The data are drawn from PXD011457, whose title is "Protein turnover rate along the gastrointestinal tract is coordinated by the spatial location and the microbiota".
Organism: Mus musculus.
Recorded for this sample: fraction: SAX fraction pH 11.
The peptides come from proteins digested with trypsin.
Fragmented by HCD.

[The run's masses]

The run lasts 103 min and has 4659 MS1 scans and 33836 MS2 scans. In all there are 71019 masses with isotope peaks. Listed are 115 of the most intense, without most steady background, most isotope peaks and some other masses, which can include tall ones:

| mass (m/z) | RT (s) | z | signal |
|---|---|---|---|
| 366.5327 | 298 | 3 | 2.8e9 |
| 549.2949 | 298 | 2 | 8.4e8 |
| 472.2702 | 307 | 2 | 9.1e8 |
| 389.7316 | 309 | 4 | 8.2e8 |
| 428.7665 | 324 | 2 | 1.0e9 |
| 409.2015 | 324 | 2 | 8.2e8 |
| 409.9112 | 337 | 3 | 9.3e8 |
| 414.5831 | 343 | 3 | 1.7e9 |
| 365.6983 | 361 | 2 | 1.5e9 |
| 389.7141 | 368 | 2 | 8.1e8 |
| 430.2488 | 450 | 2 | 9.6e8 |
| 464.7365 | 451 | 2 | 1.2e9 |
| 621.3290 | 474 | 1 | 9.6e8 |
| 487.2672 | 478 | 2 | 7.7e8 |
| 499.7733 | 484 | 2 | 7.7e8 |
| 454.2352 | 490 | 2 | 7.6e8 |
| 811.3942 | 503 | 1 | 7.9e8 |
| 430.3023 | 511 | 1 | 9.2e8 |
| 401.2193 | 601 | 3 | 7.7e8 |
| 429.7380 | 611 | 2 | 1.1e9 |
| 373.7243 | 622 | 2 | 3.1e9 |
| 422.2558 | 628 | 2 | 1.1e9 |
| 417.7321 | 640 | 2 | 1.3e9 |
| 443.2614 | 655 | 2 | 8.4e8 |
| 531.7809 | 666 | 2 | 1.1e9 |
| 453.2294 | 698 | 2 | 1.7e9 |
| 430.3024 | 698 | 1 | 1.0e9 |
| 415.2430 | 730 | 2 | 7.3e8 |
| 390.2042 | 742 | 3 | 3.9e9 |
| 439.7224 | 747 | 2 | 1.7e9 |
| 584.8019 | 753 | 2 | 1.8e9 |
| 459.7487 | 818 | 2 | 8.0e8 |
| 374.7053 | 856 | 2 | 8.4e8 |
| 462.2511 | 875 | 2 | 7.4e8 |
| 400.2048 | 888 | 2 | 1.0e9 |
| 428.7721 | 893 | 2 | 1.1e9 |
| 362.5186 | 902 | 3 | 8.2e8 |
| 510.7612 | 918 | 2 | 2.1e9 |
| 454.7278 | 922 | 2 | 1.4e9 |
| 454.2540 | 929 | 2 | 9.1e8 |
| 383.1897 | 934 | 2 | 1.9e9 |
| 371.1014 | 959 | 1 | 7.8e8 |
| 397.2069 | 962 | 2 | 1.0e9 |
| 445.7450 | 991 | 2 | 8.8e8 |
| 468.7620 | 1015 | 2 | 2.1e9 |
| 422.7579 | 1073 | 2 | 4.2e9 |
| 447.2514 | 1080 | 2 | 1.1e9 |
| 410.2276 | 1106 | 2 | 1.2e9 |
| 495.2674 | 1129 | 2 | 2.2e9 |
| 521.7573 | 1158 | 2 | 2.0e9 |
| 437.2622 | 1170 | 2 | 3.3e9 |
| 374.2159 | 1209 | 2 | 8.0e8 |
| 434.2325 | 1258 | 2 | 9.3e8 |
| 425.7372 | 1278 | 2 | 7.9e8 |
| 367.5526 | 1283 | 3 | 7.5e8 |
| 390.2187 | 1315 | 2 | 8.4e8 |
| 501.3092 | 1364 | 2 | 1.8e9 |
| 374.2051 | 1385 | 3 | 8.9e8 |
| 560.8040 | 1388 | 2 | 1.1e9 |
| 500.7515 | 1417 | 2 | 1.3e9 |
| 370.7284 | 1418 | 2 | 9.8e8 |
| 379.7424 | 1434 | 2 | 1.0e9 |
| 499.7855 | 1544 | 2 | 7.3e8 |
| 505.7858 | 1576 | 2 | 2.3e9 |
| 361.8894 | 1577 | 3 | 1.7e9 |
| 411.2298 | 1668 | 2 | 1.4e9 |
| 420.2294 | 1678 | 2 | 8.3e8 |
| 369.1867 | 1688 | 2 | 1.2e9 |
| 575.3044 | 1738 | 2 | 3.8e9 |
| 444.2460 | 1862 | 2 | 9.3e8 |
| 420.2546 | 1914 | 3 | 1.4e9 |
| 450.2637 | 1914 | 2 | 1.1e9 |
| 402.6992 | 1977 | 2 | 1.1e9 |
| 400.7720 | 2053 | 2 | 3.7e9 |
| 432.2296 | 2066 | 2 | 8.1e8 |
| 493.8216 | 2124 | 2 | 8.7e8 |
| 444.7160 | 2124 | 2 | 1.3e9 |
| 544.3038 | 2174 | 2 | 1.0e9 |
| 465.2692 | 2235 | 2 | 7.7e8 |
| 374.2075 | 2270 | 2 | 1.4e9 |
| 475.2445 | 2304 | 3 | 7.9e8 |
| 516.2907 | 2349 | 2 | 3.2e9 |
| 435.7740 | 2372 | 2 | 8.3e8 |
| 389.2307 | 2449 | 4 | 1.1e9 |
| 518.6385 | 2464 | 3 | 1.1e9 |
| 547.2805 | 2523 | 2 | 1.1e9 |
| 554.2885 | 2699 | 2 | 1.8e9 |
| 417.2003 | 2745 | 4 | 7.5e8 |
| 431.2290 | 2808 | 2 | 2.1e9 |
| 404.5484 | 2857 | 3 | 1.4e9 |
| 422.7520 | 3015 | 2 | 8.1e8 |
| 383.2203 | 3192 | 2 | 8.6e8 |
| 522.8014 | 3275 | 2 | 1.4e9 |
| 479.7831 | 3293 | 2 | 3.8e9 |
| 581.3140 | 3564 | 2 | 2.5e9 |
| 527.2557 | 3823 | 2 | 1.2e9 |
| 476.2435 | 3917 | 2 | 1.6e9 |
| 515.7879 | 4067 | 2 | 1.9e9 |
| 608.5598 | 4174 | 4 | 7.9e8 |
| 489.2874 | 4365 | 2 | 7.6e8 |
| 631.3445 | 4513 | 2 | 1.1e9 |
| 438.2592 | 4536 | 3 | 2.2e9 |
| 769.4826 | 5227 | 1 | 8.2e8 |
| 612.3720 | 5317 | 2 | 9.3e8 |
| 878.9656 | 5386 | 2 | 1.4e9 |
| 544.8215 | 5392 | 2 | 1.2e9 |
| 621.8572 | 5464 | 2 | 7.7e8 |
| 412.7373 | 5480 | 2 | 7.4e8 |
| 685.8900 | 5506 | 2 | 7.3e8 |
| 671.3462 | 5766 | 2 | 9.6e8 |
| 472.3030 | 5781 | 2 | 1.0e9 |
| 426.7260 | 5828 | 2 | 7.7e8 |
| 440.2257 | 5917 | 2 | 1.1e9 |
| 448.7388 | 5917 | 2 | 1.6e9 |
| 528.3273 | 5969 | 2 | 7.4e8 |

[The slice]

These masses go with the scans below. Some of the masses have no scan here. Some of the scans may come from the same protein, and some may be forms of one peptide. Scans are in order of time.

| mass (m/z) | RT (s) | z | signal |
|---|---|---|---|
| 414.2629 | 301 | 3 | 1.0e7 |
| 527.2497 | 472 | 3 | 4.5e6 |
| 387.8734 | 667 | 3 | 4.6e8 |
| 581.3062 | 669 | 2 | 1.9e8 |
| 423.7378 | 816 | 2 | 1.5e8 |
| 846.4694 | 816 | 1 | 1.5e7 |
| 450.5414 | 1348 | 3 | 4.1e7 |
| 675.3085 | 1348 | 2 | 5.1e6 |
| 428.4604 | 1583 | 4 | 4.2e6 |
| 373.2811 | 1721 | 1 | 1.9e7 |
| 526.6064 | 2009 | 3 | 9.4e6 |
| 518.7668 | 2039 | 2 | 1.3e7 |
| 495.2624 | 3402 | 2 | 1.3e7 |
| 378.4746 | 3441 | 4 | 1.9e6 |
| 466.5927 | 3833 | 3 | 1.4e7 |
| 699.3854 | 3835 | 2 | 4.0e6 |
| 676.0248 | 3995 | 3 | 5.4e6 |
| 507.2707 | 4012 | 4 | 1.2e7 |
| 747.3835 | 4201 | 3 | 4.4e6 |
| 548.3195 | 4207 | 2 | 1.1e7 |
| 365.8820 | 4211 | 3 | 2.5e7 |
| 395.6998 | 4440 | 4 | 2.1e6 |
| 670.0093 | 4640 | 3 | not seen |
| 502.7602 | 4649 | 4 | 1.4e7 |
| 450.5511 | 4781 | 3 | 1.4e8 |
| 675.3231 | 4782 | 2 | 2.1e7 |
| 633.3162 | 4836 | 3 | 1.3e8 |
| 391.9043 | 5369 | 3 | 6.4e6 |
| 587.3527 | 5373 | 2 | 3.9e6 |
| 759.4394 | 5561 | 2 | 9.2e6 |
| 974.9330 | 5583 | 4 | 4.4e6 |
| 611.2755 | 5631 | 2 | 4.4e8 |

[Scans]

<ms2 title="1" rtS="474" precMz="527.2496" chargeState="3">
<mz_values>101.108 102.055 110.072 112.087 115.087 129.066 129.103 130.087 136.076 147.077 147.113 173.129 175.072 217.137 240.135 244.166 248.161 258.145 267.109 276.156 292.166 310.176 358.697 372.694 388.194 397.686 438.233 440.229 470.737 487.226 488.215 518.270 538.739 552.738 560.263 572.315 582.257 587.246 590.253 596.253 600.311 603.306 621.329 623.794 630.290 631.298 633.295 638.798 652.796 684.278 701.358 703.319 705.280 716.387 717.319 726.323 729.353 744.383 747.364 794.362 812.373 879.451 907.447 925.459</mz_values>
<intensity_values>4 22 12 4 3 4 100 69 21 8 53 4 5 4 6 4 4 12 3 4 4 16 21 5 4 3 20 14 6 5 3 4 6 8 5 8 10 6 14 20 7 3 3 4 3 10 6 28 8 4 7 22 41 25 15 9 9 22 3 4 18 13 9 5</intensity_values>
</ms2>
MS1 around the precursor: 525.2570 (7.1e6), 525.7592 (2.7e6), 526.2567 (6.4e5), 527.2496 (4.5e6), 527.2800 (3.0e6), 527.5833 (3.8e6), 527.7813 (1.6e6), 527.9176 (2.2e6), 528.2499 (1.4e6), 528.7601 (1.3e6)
Potential peptides:
1. SSGRSDDNRESLEK: 0.99
Source protein: UMP-CMP kinase (Cmpk1, Q9DBP5)
Labelled peaks: y1 (147.113), y2 (276.156), y7++ (438.233), b2 (175.072), b4 (388.194), b6 (590.253), b7 (705.280), b9++ (488.215), b10++ (552.738), b11++ (596.253), b12++ (652.796), b13++ (717.319), y1-H2O (129.103), y1-NH3 (130.087), y2-H2O (258.145), y6-NH3 (744.383), y6-NH3++ (372.694), b11-H2O++ (587.246), a2 (147.077), internal NRES (487.226), imm. K (101.108), imm. E (102.055), imm. R-NH3 (112.087)

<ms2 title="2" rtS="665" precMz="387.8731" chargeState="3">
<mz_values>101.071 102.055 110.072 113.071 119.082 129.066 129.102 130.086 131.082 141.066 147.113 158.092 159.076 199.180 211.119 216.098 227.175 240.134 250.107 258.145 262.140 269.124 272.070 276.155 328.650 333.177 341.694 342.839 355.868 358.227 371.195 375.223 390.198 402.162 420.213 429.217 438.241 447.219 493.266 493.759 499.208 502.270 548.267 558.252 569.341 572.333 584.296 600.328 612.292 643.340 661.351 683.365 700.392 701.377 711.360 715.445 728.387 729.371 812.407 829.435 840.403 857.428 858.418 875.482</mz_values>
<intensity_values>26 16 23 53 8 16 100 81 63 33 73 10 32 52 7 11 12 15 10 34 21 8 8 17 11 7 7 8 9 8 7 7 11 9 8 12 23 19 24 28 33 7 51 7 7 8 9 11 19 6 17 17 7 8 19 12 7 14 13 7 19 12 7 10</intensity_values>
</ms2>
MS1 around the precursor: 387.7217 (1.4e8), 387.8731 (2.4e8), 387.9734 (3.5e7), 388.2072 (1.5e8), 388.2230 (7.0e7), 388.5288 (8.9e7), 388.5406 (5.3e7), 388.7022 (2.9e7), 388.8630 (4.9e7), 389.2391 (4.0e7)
Potential peptides:
1. GTQC(+57.02)ARIVEK: 0.99
Source protein: UMP-CMP kinase (Cmpk1, Q9DBP5)
Labelled peaks: y1 (147.113), y2 (276.155), y3 (375.223), y6 (715.445), y6++ (358.227), y7 (875.482), y7++ (438.241), y8++ (502.270), b2 (159.076), y1-H2O (129.102), y1-NH3 (130.086), y2-H2O (258.145), y8-H2O++ (493.266), y8-NH3++ (493.759), b2-H2O (141.066), b3-H2O (269.124), b6-H2O++ (328.650), a2 (131.082), imm. Q (101.071), imm. E (102.055)

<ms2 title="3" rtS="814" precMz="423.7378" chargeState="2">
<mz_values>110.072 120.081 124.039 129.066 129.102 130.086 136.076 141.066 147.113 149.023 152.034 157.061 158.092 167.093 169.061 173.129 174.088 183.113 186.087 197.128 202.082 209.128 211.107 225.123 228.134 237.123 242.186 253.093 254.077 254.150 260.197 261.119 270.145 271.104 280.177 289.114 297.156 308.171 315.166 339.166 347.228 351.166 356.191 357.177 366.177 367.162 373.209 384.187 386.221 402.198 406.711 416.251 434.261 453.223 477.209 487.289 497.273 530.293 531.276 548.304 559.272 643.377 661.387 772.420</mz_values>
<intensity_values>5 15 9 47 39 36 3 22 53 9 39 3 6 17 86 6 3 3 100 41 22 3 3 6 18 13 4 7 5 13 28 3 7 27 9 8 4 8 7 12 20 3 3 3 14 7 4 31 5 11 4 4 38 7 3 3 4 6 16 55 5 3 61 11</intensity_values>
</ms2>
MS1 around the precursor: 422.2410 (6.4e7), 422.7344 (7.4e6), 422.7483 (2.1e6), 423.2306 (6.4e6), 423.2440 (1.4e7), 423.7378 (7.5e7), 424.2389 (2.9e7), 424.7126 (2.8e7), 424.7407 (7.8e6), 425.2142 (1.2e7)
Potential peptides:
1. GQINSSIK: 0.99
Source protein: Serpin B5 (Serpinb5, P70124)
Labelled peaks: y1 (147.113), y2 (260.197), y3 (347.228), y4 (434.261), y5 (548.304), y6 (661.387), b2 (186.087), y1-H2O (129.102), y1-NH3 (130.086), y2-H2O (242.186), y4-H2O (416.251), y5-H2O (530.293), y5-NH3 (531.276), y6-H2O (643.377), y7-NH3 (772.420), y7-H2O++ (386.221), b2-NH3 (169.061), a2 (158.092), internal NS-CO (174.088), internal NS (202.082), internal IN (228.134), internal NSS-H2O (271.104), internal NSS (289.114), internal INS-H2O (297.156), internal INS (315.166), internal QIN (356.191), internal INSS (402.198)

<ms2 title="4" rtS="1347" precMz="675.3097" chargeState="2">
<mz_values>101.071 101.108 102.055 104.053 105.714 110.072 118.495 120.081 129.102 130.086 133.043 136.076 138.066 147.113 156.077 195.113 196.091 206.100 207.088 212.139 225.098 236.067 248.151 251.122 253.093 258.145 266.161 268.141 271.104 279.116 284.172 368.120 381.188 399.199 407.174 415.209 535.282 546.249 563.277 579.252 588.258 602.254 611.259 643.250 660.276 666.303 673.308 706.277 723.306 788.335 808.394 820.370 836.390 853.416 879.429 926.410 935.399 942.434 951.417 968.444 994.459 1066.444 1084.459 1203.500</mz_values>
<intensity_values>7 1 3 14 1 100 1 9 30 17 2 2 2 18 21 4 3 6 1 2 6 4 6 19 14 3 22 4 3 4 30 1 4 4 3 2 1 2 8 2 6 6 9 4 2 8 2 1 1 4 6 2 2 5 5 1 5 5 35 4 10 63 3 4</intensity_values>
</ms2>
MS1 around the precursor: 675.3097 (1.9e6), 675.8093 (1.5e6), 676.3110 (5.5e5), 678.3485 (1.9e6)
Potential peptides:
1. MFQRC(+57.02)LDDHK: 0.99
Source protein: 26S proteasome non-ATPase regulatory subunit 1 (Psmd1, Q3TXS7)
Labelled peaks: y1 (147.113), y2 (284.172), y3 (399.199), b2 (279.116), b3 (407.174), b4 (563.277), b5 (723.306), b6 (836.390), b7 (951.417), b8 (1066.444), b9 (1203.500), b9++ (602.254), y1-H2O (129.102), y1-NH3 (130.086), y2-H2O (266.161), y3-H2O (381.188), y7-NH3 (926.410), b4-NH3 (546.249), b5-NH3 (706.277), a2 (251.122), a4 (535.282), a6 (808.394), prec-H2O++ (666.303), internal DH-CO (225.098), internal DH (253.093), internal DDH (368.120), imm. Q (101.071), imm. K (101.108), imm. M (104.053), imm. H (110.072), imm. F (120.081), imm. C(cam) (133.043)

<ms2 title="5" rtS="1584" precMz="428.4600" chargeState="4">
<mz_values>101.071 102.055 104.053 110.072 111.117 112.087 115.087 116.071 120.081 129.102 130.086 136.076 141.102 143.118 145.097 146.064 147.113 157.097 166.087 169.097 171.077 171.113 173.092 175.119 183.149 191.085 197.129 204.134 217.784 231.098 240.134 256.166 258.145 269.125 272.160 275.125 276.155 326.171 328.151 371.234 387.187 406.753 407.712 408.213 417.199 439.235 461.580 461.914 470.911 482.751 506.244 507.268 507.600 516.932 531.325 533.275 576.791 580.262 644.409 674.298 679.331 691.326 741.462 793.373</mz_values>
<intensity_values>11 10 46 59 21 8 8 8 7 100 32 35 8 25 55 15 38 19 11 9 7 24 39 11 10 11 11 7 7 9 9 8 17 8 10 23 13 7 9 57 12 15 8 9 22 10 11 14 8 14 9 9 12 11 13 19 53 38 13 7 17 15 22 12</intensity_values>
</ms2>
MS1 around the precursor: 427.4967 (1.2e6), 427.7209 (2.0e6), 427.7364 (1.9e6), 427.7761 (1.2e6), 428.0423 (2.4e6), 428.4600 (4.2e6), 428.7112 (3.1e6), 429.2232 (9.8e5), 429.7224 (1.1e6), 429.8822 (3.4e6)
Potential peptides:
1. HHAAYVNNLNATEEK: 0.99
Source protein: Superoxide dismutase [Mn], mitochondrial (Sod2, P09671)
Labelled peaks: y1 (147.113), y2 (276.155), y4 (506.244), y6 (691.326), b2 (275.125), b4 (417.199), b5 (580.262), b6 (679.331), b7 (793.373), y1-H2O (129.102), y1-NH3 (130.086), y2-H2O (258.145), y3-H2O (387.187), y6-NH3 (674.298), b3-H2O (328.151), imm. E (102.055), imm. H (110.072), imm. Y (136.076)

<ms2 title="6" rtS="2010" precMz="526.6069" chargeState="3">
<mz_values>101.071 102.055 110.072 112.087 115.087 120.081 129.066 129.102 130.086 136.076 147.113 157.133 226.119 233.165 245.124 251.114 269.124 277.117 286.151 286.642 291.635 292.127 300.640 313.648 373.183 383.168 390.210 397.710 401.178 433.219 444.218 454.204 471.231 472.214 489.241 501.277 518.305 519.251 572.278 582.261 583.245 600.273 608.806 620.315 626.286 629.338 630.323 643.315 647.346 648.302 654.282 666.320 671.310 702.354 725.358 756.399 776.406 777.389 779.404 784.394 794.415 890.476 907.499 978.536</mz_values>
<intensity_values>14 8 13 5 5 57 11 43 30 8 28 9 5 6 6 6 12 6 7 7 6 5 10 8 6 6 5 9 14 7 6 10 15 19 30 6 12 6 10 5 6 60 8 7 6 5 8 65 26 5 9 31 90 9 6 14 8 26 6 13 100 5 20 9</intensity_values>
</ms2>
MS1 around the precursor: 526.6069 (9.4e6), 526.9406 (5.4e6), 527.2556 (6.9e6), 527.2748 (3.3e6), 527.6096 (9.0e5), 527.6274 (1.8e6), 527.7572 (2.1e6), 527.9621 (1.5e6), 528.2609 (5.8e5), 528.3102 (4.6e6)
Potential peptides:
1. ERDAQAIFERSQK: 0.99
Source protein: RING finger protein 113A (Rnf113a2, Q9D7A3)
Labelled peaks: y1 (147.113), y4 (518.305), y5 (647.346), y6 (794.415), y6++ (397.710), y7 (907.499), y8 (978.536), b2 (286.151), b3 (401.178), b4 (472.214), b5 (600.273), b5++ (300.640), b6 (671.310), b7 (784.394), b10++ (608.806), y1-H2O (129.102), y1-NH3 (130.086), y4-NH3 (501.277), y5-H2O (629.338), y5-NH3 (630.323), y6-H2O (776.406), y6-NH3 (777.389), y7-NH3 (890.476), b2-NH3 (269.124), b3-H2O (383.168), b4-H2O (454.204), b5-H2O (582.261), b5-NH3 (583.245), b5-H2O++ (291.635), b5-NH3++ (292.127), b6-NH3 (654.282), b11-H2O++ (643.315), a1 (102.055), a3 (373.183), a4 (444.218), a5 (572.278), a7 (756.399), internal FE (277.117), internal FER (433.219), internal RDAQ (471.231), imm. Q (101.071), imm. R-NH3 (112.087), imm. F (120.081)

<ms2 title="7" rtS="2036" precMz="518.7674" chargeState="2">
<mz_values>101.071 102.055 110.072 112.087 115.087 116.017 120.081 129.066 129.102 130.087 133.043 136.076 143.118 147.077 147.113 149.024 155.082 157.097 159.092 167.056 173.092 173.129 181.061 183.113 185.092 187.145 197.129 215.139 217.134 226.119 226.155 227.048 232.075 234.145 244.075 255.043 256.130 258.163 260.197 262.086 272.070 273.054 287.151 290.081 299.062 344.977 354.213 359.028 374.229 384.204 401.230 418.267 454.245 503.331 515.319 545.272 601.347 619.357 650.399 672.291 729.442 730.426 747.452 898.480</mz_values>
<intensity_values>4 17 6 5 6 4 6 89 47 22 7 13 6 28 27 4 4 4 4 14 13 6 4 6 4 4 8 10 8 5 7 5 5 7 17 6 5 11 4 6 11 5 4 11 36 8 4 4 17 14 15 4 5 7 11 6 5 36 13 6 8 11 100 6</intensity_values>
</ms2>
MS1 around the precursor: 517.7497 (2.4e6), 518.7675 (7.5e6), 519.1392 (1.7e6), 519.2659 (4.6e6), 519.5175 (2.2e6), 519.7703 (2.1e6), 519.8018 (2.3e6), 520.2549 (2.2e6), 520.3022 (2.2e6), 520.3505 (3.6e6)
Potential peptides:
1. EC(+57.02)PFRISK: 0.99
Source protein: Serpin B5 (Serpinb5, P70124)
Labelled peaks: y1 (147.113), y2 (234.145), y4 (503.331), y5 (650.399), y6 (747.452), y6++ (374.229), y7++ (454.245), b2 (290.081), y1-H2O (129.102), y1-NH3 (130.087), y6-H2O (729.442), y6-NH3 (730.426), b2-H2O (272.070), b5-H2O (672.291), a1 (102.055), a2 (262.086), internal PFR (401.230), internal PFRIS (601.347), imm. R-NH3 (112.087), imm. F (120.081), imm. C(cam) (133.043)

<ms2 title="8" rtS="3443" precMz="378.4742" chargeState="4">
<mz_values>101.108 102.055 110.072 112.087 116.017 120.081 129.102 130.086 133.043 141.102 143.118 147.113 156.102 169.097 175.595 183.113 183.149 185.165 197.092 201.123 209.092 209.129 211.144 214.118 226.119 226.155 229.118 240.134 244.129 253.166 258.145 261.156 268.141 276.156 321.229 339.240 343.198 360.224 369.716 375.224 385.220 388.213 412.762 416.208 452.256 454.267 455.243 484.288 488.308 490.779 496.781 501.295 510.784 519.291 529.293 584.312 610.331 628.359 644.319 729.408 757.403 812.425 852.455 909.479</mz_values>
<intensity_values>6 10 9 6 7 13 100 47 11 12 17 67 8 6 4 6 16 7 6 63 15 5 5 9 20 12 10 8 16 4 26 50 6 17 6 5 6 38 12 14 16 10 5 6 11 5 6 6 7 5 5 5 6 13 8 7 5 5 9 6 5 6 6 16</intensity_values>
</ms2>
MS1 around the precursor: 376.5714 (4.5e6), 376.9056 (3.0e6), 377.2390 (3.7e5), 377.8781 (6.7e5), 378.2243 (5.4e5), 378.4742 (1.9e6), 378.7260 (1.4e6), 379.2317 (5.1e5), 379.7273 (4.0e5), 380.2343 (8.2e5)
Potential peptides:
1. KPIDQRLEGIVNK as its M+1 isotope: 0.99
Source protein: 26S proteasome non-ATPase regulatory subunit 1 (Psmd1, Q3TXS7)
Labelled peaks: y1 (147.113), y2 (261.156), y3 (360.224), b2 (226.155), b3 (339.240), b4 (454.267), b6++ (369.716), b8++ (490.779), b9++ (519.291), y1-H2O (129.102), y1-NH3 (130.086), y2-NH3 (244.129), y3-NH3 (343.198), b2-NH3 (209.129), b3-H2O (321.229), a1 (101.108), internal PIDQR (610.331), imm. E (102.055), imm. R-NH3 (112.087)

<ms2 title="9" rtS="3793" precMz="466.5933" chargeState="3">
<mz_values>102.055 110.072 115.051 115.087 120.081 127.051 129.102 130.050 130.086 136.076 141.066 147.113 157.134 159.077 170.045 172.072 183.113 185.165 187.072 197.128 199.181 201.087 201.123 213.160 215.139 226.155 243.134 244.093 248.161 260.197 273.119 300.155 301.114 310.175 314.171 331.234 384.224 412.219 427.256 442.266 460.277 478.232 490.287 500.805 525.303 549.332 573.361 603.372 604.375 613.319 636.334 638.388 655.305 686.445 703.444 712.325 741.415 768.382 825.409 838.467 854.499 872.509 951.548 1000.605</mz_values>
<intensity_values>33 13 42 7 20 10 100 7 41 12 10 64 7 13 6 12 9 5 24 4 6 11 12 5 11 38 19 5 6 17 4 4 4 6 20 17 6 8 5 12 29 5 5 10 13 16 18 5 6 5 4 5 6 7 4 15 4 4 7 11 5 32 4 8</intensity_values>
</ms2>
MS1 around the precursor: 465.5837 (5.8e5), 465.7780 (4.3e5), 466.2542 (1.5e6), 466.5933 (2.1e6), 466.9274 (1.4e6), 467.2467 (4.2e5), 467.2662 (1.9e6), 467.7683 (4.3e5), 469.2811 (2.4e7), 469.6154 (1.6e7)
Potential peptides:
1. GGGEPKGELLEAIK: 0.99
Source protein: Superoxide dismutase [Mn], mitochondrial (Sod2, P09671)
Labelled peaks: y1 (147.113), y2 (260.197), y3 (331.234), y4 (460.277), y5 (573.361), y6 (686.445), y8 (872.509), y9 (1000.605), y9++ (500.805), y10++ (549.332), b2 (115.051), b3 (172.072), b4 (301.114), b8 (712.325), b9 (825.409), y1-H2O (129.102), y1-NH3 (130.086), y4-H2O (442.266), y8-H2O (854.499), a4 (273.119), internal GE-CO (159.077), internal GE (187.072), internal EA (201.087), internal EL-CO (215.139), internal PK (226.155), internal EL (243.134), internal GGE (244.093), internal GEL (300.155), internal LEA (314.171), internal GEPK (412.219), internal LLEA (427.256), internal PKGEL (525.303), internal PKGELL (638.388), imm. E (102.055)

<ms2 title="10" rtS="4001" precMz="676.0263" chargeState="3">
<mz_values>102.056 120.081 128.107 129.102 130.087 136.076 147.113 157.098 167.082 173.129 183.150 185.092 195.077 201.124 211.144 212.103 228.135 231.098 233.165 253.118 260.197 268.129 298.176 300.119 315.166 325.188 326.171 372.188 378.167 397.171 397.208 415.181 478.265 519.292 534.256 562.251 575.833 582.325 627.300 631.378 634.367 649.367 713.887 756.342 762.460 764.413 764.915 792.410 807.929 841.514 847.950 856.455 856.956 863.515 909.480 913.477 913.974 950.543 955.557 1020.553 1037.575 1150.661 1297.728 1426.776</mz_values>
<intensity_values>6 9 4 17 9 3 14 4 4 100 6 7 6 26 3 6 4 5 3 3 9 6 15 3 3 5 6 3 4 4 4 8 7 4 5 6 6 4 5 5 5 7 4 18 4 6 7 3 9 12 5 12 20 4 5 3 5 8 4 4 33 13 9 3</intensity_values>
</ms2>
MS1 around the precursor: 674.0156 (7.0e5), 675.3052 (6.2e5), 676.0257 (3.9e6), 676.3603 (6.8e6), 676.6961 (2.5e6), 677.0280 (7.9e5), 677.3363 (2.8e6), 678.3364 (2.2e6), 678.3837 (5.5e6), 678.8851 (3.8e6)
Potential peptides:
1. SLNPSTEFISSTKRPYAK: 0.99
Source protein: Serpin B5 (Serpinb5, P70124)
Labelled peaks: y1 (147.113), y4 (478.265), y5 (634.367), y6 (762.460), y7 (863.515), y8 (950.543), y9 (1037.575), y9++ (519.292), y10 (1150.661), y10++ (575.833), y11 (1297.728), y11++ (649.367), y12 (1426.776), y12++ (713.887), y13++ (764.413), y14++ (807.929), y15++ (856.455), y16++ (913.477), b2 (201.124), b3 (315.166), y1-H2O (129.102), y1-NH3 (130.087), y9-NH3 (1020.553), y15-NH3++ (847.950), a2 (173.129), internal PS-CO (157.098), internal PS-H2O (167.082), internal PS (185.092), internal NP (212.103), internal LN (228.135), internal TE (231.098), internal LNP (325.188), internal TEF (378.167), internal PSTE (415.181), internal PSTEF (562.251), imm. E (102.056), imm. F (120.081), imm. Y (136.076), y13++ isotope (764.915), y15++ isotope (856.956), y16++ isotope (913.974)

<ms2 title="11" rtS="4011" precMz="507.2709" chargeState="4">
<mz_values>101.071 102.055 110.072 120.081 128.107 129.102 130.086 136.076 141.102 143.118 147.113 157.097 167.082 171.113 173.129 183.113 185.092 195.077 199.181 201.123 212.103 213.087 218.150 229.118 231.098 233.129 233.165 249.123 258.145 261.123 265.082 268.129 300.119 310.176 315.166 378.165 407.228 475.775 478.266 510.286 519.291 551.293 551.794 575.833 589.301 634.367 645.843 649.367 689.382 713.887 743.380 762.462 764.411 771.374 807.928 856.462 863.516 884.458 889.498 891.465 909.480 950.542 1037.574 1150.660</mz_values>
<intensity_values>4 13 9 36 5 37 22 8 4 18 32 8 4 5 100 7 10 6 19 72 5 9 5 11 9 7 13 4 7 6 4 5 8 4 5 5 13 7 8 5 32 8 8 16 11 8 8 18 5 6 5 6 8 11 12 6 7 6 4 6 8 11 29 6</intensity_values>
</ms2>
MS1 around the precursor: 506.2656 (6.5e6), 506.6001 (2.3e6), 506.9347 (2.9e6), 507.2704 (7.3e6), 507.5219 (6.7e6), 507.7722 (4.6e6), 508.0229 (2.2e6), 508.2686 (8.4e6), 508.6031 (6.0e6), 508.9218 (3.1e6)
The same neutral mass as scan 10, in a different charge state and at about the same time. The peaks in common include scan 10's y9++, y10, y10++, y11++, y12++, y13++, y14++ and y15++.
Potential peptides:
1. SLNPSTEFISSTKRPYAK: 0.99
Source protein: Serpin B5 (Serpinb5, P70124)
Labelled peaks: y1 (147.113), y2 (218.150), y4 (478.266), y5 (634.367), y6 (762.462), y7 (863.516), y8 (950.542), y8++ (475.775), y9 (1037.574), y9++ (519.291), y10 (1150.660), y10++ (575.833), y11++ (649.367), y12++ (713.887), y13++ (764.411), y14++ (807.928), y15++ (856.462), b2 (201.123), b3 (315.166), y1-H2O (129.102), y1-NH3 (130.086), y9-H2O++ (510.286), b2-H2O (183.113), a2 (173.129), internal PS-CO (157.097), internal PS-H2O (167.082), internal PS (185.092), internal NP (212.103), internal TE-H2O (213.087), internal TE (231.098), internal PY-CO (233.129), internal PY (261.123), internal TEF (378.165), imm. E (102.055), imm. F (120.081), imm. Y (136.076)

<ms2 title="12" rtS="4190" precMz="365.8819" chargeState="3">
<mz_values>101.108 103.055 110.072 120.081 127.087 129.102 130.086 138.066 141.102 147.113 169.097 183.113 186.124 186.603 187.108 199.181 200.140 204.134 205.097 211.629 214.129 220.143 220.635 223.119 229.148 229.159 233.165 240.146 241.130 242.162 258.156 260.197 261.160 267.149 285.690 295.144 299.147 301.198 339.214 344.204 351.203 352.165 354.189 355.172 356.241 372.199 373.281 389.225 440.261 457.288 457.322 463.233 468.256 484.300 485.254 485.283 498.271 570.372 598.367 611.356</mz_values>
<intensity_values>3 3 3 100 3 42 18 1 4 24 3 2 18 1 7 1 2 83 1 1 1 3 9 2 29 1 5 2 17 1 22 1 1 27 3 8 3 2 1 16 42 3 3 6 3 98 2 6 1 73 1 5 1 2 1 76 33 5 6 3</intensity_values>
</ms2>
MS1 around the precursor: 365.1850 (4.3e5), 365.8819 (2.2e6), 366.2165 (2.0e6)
Potential peptides:
1. TRNIIFFGK: 0.99
Source protein: Serpin B5 (Serpinb5, P70124)
Labelled peaks: y1 (147.113), y2 (204.134), y3 (351.203), y4 (498.271), y5 (611.356), b2 (258.156), b3 (372.199), b3++ (186.603), b4 (485.283), b5 (598.367), y1-H2O (129.102), y1-NH3 (130.086), y2-H2O (186.124), y2-NH3 (187.108), b2-H2O (240.146), b2-NH3 (241.130), b3-H2O (354.189), b3-NH3 (355.172), b4-NH3 (468.256), a3 (344.204), a4 (457.288), a5 (570.372), internal FG (205.097), internal IF-CO (233.165), internal IF (261.160), internal FF-CO (267.149), internal FF (295.144), internal FFG (352.165), imm. K (101.108), imm. F (120.081)

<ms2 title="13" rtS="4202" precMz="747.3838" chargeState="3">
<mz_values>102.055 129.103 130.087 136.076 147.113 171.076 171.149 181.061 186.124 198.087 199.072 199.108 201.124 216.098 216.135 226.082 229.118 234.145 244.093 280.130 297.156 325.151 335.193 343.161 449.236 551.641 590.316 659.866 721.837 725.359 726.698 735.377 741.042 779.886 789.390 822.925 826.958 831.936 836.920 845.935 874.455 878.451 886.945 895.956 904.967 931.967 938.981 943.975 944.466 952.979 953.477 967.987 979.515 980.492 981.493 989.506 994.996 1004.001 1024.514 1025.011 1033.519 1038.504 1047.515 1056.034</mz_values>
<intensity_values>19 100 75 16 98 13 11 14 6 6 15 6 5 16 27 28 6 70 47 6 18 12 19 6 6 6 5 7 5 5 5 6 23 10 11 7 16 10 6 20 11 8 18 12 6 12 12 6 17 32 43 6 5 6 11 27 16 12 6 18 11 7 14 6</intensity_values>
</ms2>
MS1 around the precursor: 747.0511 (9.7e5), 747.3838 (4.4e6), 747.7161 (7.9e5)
Potential peptides:
1. ENVEDGRASIYRSVITNTSK as its M+1 isotope: 0.90
Source protein: Dimethylaniline monooxygenase [N-oxide-forming] 2 (Fmo2, Q8K2I3)
Labelled peaks: y1 (147.113), y2 (234.145), y3 (335.193), y4 (449.236), y15++ (826.958), b2 (244.093), b3 (343.161), b16++ (895.956), b17++ (952.979), y1-H2O (129.103), y1-NH3 (130.087), y2-H2O (216.135), b2-H2O (226.082), b3-H2O (325.151), b14-H2O++ (779.886), b15-NH3++ (836.920), b16-H2O++ (886.945), b17-H2O++ (943.975), b17-NH3++ (944.466), b18-NH3++ (994.996), b19-NH3++ (1038.504), a1 (102.055), a2 (216.098), prec-H2O+++ (741.042), internal SI (201.124), internal VE (229.118), imm. Y (136.076), b17++ isotope (953.477)

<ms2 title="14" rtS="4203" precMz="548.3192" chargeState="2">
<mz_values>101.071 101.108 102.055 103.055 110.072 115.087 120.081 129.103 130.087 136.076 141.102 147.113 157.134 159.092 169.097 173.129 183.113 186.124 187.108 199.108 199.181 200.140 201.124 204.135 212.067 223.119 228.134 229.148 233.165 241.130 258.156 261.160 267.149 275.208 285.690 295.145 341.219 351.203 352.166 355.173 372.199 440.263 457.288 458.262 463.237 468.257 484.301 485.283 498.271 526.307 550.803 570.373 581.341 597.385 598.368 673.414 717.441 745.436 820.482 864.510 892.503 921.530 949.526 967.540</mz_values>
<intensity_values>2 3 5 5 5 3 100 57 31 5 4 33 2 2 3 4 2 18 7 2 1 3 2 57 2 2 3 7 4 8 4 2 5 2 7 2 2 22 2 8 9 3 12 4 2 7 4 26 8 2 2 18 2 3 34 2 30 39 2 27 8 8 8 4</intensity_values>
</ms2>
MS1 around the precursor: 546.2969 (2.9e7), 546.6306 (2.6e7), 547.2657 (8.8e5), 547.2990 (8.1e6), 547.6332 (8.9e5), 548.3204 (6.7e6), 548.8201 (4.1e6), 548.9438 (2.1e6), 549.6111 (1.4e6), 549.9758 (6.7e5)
The same neutral mass as scan 12, at another charge and at about the same time. Recurring here: that scan's b2, b3, b4, b5, y1, y2, y3 and y4.
Potential peptides:
1. TRNIIFFGK: 0.99
Source protein: Serpin B5 (Serpinb5, P70124)
Labelled peaks: y1 (147.113), y2 (204.135), y3 (351.203), y4 (498.271), b2 (258.156), b3 (372.199), b4 (485.283), b5 (598.368), b6 (745.436), b7 (892.503), b8 (949.526), y1-H2O (129.103), y1-NH3 (130.087), y2-H2O (186.124), y2-NH3 (187.108), b2-NH3 (241.130), b3-NH3 (355.173), b4-NH3 (468.257), b5-NH3 (581.341), a4 (457.288), a5 (570.373), a6 (717.441), a7 (864.510), a8 (921.530), internal NI-CO (200.140), internal NI (228.134), internal IF-CO (233.165), internal IF (261.160), internal FF-CO (267.149), internal FF (295.145), internal NII (341.219), internal FFG (352.166), imm. K (101.108), imm. F (120.081)

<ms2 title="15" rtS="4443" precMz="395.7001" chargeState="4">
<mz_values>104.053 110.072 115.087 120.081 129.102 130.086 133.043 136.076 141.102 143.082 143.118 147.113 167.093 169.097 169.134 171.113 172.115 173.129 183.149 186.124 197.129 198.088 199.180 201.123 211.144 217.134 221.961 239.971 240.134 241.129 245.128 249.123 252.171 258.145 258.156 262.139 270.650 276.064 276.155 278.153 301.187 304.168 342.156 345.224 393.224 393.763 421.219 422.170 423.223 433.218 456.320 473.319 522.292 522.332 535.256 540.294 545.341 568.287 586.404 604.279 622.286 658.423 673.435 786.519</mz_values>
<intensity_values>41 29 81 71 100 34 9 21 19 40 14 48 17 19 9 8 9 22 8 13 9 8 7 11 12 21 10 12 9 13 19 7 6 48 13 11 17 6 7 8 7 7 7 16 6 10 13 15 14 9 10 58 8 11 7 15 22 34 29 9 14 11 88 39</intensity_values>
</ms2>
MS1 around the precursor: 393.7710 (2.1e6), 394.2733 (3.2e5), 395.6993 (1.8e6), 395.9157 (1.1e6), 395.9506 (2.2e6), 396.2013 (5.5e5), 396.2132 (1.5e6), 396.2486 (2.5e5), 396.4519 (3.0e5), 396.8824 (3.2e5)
Potential peptides:
1. MIKPFFH(+57.02)SLC(+57.02)DK: 0.45
2. (+57.02)-MIKPFFHSLC(+57.02)DK: 0.20
3. MIK(+57.02)PFFHSLC(+57.02)DK: 0.05
Positional isomers that this scan does not fully resolve.
Source protein: Thioredoxin (Txn, P10639), if the peptide is right
Labelled peaks for the leading candidate: y1 (147.113), y2 (262.139), y3 (422.170), y4 (535.256), y5 (622.286), y9++ (604.279), b2 (245.128), y1-H2O (129.102), y1-NH3 (130.086), a2 (217.134), imm. M (104.053), imm. H (110.072), imm. F (120.081), imm. C(cam) (133.043)

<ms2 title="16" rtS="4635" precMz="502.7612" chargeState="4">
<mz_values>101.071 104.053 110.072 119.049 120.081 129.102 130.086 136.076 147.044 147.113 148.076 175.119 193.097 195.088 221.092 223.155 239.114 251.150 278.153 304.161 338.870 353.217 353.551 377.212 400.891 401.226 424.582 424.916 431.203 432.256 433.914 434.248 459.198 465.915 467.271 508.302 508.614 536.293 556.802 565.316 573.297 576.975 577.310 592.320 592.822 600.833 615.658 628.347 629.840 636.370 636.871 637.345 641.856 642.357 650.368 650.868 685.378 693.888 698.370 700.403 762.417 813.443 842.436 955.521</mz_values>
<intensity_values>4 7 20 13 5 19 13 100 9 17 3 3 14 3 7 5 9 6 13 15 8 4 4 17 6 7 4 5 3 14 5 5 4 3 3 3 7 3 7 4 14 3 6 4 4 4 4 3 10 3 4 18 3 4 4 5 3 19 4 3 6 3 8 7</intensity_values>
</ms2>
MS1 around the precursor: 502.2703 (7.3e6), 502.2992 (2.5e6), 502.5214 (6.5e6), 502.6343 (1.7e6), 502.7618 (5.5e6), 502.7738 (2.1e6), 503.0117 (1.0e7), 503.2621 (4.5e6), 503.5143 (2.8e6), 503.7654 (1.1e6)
Potential peptides:
1. YGYTHLSAGELLRDERK: 0.90
Source protein: UMP-CMP kinase (Cmpk1, Q9DBP5)
Labelled peaks: y1 (147.113), y3 (432.256), y11++ (637.345), y12++ (693.888), y13++ (762.417), y13+++ (508.614), y16+++ (615.658), b2 (221.092), y1-H2O (129.102), y1-NH3 (130.086), y5-H2O (685.378), a2 (193.097), internal HL-CO (223.155), internal TH (239.114), internal HL (251.150), internal GYTH (459.198), imm. H (110.072), imm. Y (136.076)

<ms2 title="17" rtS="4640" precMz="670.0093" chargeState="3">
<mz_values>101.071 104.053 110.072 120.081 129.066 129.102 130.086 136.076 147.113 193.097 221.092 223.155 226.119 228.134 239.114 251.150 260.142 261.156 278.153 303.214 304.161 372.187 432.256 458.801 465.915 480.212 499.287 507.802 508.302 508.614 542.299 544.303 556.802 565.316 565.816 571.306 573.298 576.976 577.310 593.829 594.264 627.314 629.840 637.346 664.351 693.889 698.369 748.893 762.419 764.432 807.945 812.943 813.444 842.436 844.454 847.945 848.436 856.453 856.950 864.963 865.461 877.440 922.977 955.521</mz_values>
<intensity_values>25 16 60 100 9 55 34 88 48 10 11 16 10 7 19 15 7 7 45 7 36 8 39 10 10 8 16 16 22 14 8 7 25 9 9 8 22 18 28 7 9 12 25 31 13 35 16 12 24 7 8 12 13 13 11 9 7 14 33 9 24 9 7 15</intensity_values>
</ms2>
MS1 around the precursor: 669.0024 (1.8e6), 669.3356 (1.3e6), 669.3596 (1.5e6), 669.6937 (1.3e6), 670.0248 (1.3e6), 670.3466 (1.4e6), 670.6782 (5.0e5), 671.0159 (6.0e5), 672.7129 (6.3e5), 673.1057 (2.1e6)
Same neutral mass as scan 16, in a different charge state and at about the same time. Recurring here: scan 16's b2, y1, y3, y11++, y12++ and y13++.
Potential peptides:
1. YGYTHLSAGELLRDERK: 0.90
Source protein: UMP-CMP kinase (Cmpk1, Q9DBP5)
Labelled peaks: y1 (147.113), y2 (303.214), y3 (432.256), y10++ (593.829), y11++ (637.346), y12++ (693.889), y13++ (762.419), y14++ (812.943), y14+++ (542.299), y16++ (922.977), b2 (221.092), y1-H2O (129.102), y1-NH3 (130.086), a2 (193.097), imm. H (110.072), imm. Y (136.076), y14++ isotope (813.444)

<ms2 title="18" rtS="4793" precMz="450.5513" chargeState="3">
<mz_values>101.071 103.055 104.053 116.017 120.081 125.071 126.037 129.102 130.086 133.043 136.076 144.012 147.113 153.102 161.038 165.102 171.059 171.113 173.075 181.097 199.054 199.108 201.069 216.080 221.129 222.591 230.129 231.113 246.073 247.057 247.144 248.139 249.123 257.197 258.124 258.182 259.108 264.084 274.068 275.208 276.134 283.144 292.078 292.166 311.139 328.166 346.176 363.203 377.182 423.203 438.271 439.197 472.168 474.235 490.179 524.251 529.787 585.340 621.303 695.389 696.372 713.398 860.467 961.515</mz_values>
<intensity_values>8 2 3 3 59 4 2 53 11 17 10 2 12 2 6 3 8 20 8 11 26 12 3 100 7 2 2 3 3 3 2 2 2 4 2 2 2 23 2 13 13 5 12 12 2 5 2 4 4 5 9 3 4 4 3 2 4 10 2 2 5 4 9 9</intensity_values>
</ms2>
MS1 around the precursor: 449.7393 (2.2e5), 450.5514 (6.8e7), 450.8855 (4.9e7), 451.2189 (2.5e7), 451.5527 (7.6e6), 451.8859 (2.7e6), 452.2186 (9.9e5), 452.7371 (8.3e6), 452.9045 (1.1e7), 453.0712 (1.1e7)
Potential peptides:
1. C(+57.02)MPTFQFYKK: 0.99
Source protein: Thioredoxin (Txn, P10639)
Labelled peaks: y1 (147.113), y2 (275.208), y3 (438.271), y4 (585.340), y5 (713.398), y6 (860.467), y7 (961.515), y8++ (529.787), b2 (292.078), b4 (490.179), y1-H2O (129.102), y1-NH3 (130.086), y2-H2O (257.197), y2-NH3 (258.182), y5-NH3 (696.372), b2-H2O (274.068), b4-H2O (472.168), a1 (133.043), a2 (264.084), internal PTF-H2O (328.166), internal PTF (346.176), internal TFQ (377.182), internal FQF (423.203), internal QFY (439.197), internal PTFQ (474.235), internal TFQF (524.251), internal PTFQF (621.303), imm. Q (101.071), imm. M (104.053), imm. F (120.081), imm. Y (136.076)

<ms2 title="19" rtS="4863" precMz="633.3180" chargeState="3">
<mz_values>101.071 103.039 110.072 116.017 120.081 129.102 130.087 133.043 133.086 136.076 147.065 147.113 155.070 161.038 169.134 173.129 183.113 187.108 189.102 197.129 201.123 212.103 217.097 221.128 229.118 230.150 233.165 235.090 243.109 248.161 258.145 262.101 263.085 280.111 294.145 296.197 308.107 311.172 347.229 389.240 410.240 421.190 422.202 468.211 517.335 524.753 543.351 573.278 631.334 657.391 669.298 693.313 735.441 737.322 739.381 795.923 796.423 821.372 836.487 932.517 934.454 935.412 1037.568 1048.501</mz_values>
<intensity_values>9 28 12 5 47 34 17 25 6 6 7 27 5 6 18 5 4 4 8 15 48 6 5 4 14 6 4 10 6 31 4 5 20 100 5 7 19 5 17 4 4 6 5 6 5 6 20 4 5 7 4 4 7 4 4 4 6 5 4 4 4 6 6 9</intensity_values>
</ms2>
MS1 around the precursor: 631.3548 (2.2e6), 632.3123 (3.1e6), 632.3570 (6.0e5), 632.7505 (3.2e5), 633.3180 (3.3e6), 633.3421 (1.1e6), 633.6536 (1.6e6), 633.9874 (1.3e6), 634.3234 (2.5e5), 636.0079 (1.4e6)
Potential peptides:
1. C(+57.02)FIC(+57.02)RQTFQNPVVTK: 0.99
Source protein: RING finger protein 113A (Rnf113a2, Q9D7A3)
Labelled peaks: y1 (147.113), y2 (248.161), y3 (347.229), y5 (543.351), y6 (657.391), y8 (932.517), y12++ (739.381), y13++ (795.923), b2 (308.107), b3 (421.190), b5 (737.322), y1-H2O (129.102), y1-NH3 (130.087), y2-H2O (230.150), b10-H2O++ (669.298), a1 (133.043), a2 (280.111), internal PV-CO (169.134), internal VT-CO (173.129), internal VT-H2O (183.113), internal PV (197.129), internal VT (201.123), internal NP (212.103), internal QN (243.109), internal PVV (296.197), internal NPV (311.172), internal NPVV (410.240), imm. Q (101.071), imm. F (120.081), y13++ isotope (796.423)

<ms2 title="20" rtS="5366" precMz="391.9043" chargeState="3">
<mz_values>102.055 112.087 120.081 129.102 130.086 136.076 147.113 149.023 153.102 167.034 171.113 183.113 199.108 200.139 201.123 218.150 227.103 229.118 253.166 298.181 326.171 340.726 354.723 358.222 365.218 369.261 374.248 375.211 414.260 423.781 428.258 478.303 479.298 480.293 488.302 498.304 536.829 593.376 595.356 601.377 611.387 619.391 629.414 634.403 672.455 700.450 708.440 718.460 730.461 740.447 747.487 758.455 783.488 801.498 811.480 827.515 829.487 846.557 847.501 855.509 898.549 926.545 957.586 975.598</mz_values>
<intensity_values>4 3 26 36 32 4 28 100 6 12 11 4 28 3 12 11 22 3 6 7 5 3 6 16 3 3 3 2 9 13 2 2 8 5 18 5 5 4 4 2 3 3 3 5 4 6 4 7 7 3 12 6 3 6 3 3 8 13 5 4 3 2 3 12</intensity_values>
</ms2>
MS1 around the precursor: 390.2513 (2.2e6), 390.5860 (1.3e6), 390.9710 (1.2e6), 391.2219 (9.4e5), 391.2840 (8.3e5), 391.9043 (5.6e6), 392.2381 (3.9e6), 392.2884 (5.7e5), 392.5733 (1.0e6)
Potential peptides:
1. TPEVIRLFAK: 0.99
Source protein: Protein LZIC (Lzic, Q8K3C3)
Labelled peaks: y1 (147.113), y2 (218.150), y3 (365.218), y3++ (183.113), y4 (478.303), y5 (634.403), y6 (747.487), y6++ (374.248), y7 (846.557), y7++ (423.781), y8 (975.598), y8++ (488.302), y9++ (536.829), y9+++ (358.222), b2 (199.108), y1-H2O (129.102), y1-NH3 (130.086), y2-H2O (200.139), y2-NH3 (201.123), y6-NH3 (730.461), y8-H2O (957.586), y8-H2O++ (479.298), a2 (171.113), internal PE (227.103), internal EV (229.118), internal PEV (326.171), internal VIR (369.261), internal EVIR (498.304), internal PEVIR (595.356), internal PEVIRL (708.440), imm. E (102.055), imm. R-NH3 (112.087), imm. F (120.081)

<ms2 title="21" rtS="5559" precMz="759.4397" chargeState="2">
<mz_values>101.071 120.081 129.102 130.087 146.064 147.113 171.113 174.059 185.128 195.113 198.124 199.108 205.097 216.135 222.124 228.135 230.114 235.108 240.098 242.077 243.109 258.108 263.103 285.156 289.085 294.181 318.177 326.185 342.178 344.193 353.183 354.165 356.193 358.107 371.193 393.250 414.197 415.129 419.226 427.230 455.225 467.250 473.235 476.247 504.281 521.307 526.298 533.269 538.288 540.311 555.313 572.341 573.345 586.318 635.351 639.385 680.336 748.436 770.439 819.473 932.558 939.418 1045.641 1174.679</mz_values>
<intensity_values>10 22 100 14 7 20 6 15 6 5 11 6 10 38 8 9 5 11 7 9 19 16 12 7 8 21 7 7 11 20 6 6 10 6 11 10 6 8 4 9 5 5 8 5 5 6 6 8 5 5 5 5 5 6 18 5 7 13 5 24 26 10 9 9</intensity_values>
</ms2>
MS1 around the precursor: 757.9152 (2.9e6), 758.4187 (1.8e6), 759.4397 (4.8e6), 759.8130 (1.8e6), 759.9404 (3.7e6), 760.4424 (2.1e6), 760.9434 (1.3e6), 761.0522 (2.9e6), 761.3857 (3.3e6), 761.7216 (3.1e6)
Potential peptides:
1. SKQEILAINQVFK: 0.99
Source protein: Pyrethroid hydrolase Ces2a (Ces2a, Q8QZR3)
Labelled peaks: y1 (147.113), y2 (294.181), y3 (393.250), y4 (521.307), y5 (635.351), y6 (748.436), y7 (819.473), y8 (932.558), y9 (1045.641), y10 (1174.679), b2 (216.135), b3 (344.193), b4 (473.235), b5 (586.318), b7 (770.439), y1-H2O (129.102), y1-NH3 (130.087), y4-NH3 (504.281), b2-H2O (198.124), b2-NH3 (199.108), b3-H2O (326.185), b4-H2O (455.225), internal LA (185.128), internal IN (228.135), internal QE-CO (230.114), internal QE-H2O (240.098), internal NQ (243.109), internal QE (258.108), internal NQV (342.178), internal QEI-H2O (353.183), internal INQ (356.193), internal QEI (371.193), internal AINQ (427.230), imm. Q (101.071), imm. F (120.081)

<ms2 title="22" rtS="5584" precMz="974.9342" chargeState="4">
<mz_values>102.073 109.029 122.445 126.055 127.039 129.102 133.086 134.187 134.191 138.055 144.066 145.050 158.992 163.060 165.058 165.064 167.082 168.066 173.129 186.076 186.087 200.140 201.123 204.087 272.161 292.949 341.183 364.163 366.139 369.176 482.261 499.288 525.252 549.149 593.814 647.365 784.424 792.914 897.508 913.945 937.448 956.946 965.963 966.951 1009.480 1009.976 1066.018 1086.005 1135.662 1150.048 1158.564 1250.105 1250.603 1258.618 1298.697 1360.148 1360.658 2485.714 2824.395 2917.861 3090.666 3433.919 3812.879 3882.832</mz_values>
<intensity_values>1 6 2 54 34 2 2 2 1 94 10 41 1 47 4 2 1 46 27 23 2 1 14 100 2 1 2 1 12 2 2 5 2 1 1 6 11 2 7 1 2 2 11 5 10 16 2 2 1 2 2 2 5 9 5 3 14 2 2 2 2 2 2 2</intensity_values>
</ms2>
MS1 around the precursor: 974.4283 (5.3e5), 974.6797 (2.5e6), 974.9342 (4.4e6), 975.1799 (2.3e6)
Potential peptides:
1. TVAN(+1378.48)LSGC(+57.02)EATDSEALIHC(+57.02)LRAK as its M+2 isotope: 0.90
Source protein: Pyrethroid hydrolase Ces2a (Ces2a, Q8QZR3)
Labelled peaks: y5 (647.365), y6 (784.424), y7 (897.508), y14++ (792.914), y16++ (937.448), y17++ (965.963), y18++ (1009.480), y19++ (1066.018), y21++ (1158.564), b2 (201.123), b3 (272.161), b5 (499.288), b21++ (1150.048), y1-H2O (129.102), y2-H2O (200.140), y17-H2O++ (956.946), b4-NH3 (369.176), b5-NH3 (482.261), a2 (173.129), HexNAc fragment oxonium (138.055), HexNAc fragment oxonium (144.066), HexNAc-2H2O oxonium (168.066), HexNAc-H2O oxonium (186.076), HexNAc oxonium (204.087), HexHexNAc oxonium (366.139), Y0++ (1258.618), Y1++ (1360.148), internal AN (186.087), y18++ isotope (1009.976), Y1++ isotope (1360.658)

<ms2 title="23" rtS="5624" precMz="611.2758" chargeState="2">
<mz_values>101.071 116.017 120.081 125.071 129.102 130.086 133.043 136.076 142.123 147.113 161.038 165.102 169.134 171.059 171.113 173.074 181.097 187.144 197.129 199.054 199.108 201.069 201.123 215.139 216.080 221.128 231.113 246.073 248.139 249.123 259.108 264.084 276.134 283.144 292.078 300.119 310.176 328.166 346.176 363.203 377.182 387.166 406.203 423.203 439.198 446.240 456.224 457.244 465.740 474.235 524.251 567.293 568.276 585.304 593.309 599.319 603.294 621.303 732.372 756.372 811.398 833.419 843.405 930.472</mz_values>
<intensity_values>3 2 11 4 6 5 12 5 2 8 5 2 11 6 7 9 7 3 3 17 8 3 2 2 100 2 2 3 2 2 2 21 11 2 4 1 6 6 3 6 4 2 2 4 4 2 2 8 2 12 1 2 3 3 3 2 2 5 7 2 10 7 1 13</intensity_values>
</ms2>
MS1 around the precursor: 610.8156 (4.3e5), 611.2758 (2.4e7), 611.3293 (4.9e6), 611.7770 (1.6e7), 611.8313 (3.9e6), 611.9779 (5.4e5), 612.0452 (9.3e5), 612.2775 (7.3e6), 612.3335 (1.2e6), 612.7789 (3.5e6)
Compared with scan 18, this peptide measures about 128.10 Da lighter. The peaks in common include scan 18's b2 and y1. Moved by the same mass: scan 18's y3 to 310.176 (y2 here), y4 to 457.244 (y3 here), y5 to 585.304 (y4 here), y6 to 732.372 (y5 here), y7 to 833.419 (y6 here).
Potential peptides:
1. C(+57.02)MPTFQFYK: 0.99
Source protein: Thioredoxin (Txn, P10639)
Labelled peaks: y1 (147.113), y2 (310.176), y3 (457.244), y4 (585.304), y5 (732.372), y6 (833.419), y7 (930.472), y7++ (465.740), b2 (292.078), y1-H2O (129.102), y1-NH3 (130.086), y4-H2O (567.293), y4-NH3 (568.276), a1 (133.043), a2 (264.084), internal PTF-H2O (328.166), internal PTF (346.176), internal TFQ (377.182), internal FQF (423.203), internal QFY (439.198), internal PTFQ (474.235), internal TFQF (524.251), internal PTFQF (621.303), imm. Q (101.071), imm. F (120.081), imm. Y (136.076)

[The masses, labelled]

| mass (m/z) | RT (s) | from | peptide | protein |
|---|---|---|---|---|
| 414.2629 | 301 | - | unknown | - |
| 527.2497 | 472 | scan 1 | SSGRSDDNRESLEK | Cmpk1 |
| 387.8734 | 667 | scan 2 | GTQC(+57.02)ARIVEK | Cmpk1 |
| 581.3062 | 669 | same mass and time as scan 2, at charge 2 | GTQC(+57.02)ARIVEK | Cmpk1 |
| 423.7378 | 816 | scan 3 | GQINSSIK | Serpinb5 |
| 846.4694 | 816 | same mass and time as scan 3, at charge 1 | GQINSSIK | Serpinb5 |
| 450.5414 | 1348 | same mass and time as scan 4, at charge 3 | MFQRC(+57.02)LDDHK | Psmd1 |
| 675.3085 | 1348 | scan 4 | MFQRC(+57.02)LDDHK | Psmd1 |
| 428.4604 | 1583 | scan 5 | HHAAYVNNLNATEEK | Sod2 |
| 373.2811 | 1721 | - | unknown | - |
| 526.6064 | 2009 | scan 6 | ERDAQAIFERSQK | Rnf113a2 |
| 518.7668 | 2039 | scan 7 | EC(+57.02)PFRISK | Serpinb5 |
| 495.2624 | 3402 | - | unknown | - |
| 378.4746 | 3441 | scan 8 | KPIDQRLEGIVNK as its M+1 isotope | Psmd1 |
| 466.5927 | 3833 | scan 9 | GGGEPKGELLEAIK | Sod2 |
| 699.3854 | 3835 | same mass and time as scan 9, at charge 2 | GGGEPKGELLEAIK | Sod2 |
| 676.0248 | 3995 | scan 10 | SLNPSTEFISSTKRPYAK | Serpinb5 |
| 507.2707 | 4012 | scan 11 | SLNPSTEFISSTKRPYAK | Serpinb5 |
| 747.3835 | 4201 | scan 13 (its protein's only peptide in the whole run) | ENVEDGRASIYRSVITNTSK as its M+1 isotope | Fmo2 (rests on one peptide) |
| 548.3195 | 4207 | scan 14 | TRNIIFFGK | Serpinb5 |
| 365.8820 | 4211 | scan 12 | TRNIIFFGK | Serpinb5 |
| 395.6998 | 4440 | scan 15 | MIKPFFH(+57.02)SLC(+57.02)DK (only a guess) | Txn, if the peptide is right |
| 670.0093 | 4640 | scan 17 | YGYTHLSAGELLRDERK | Cmpk1 |
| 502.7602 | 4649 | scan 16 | YGYTHLSAGELLRDERK | Cmpk1 |
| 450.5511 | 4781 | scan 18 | C(+57.02)MPTFQFYKK | Txn |
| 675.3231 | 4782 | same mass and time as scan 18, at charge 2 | C(+57.02)MPTFQFYKK | Txn |
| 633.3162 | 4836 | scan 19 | C(+57.02)FIC(+57.02)RQTFQNPVVTK | Rnf113a2 |
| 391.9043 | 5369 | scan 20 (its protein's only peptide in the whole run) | TPEVIRLFAK | Lzic (rests on one peptide) |
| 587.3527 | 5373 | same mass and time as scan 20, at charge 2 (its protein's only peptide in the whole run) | TPEVIRLFAK | Lzic (rests on one peptide) |
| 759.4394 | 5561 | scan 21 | SKQEILAINQVFK | Ces2a |
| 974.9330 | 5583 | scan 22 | TVAN(+1378.48)LSGC(+57.02)EATDSEALIHC(+57.02)LRAK as its M+2 isotope | Ces2a |
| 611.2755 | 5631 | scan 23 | C(+57.02)MPTFQFYK | Txn |

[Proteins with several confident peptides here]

- Scans 1, 2, 16 and 17: 3 peptides of UMP-CMP kinase (Cmpk1, Q9DBP5). These scans cover residues 17-43 and 137-150 of its 196 residues.
- Scans 3, 7, 10, 11, 12 and 14: 4 peptides of Serpin B5 (Serpinb5, P70124). These scans cover residues 97-114, 130-137, 182-189 and 363-371 of its 375 residues.
- Scans 4 and 8: 2 peptides of 26S proteasome non-ATPase regulatory subunit 1 (Psmd1, Q3TXS7). These scans cover residues 124-146 of its 953 residues.
- Scans 5 and 9: 2 peptides of Superoxide dismutase [Mn], mitochondrial (Sod2, P09671). These scans cover residues 54-68 and 109-122 of its 222 residues.
- Scans 6 and 19: 2 peptides of RING finger protein 113A (Rnf113a2, Q9D7A3). These scans cover residues 127-139 and 262-276 of its 345 residues.
- Scans 18 and 23: 2 peptides of Thioredoxin (Txn, P10639). These scans cover residues 73-82 of its 105 residues. Scan 15 may belong here too.
- Scans 21 and 22: 2 peptides of Pyrethroid hydrolase Ces2a (Ces2a, Q8QZR3). These scans cover residues 272-307 of its 558 residues.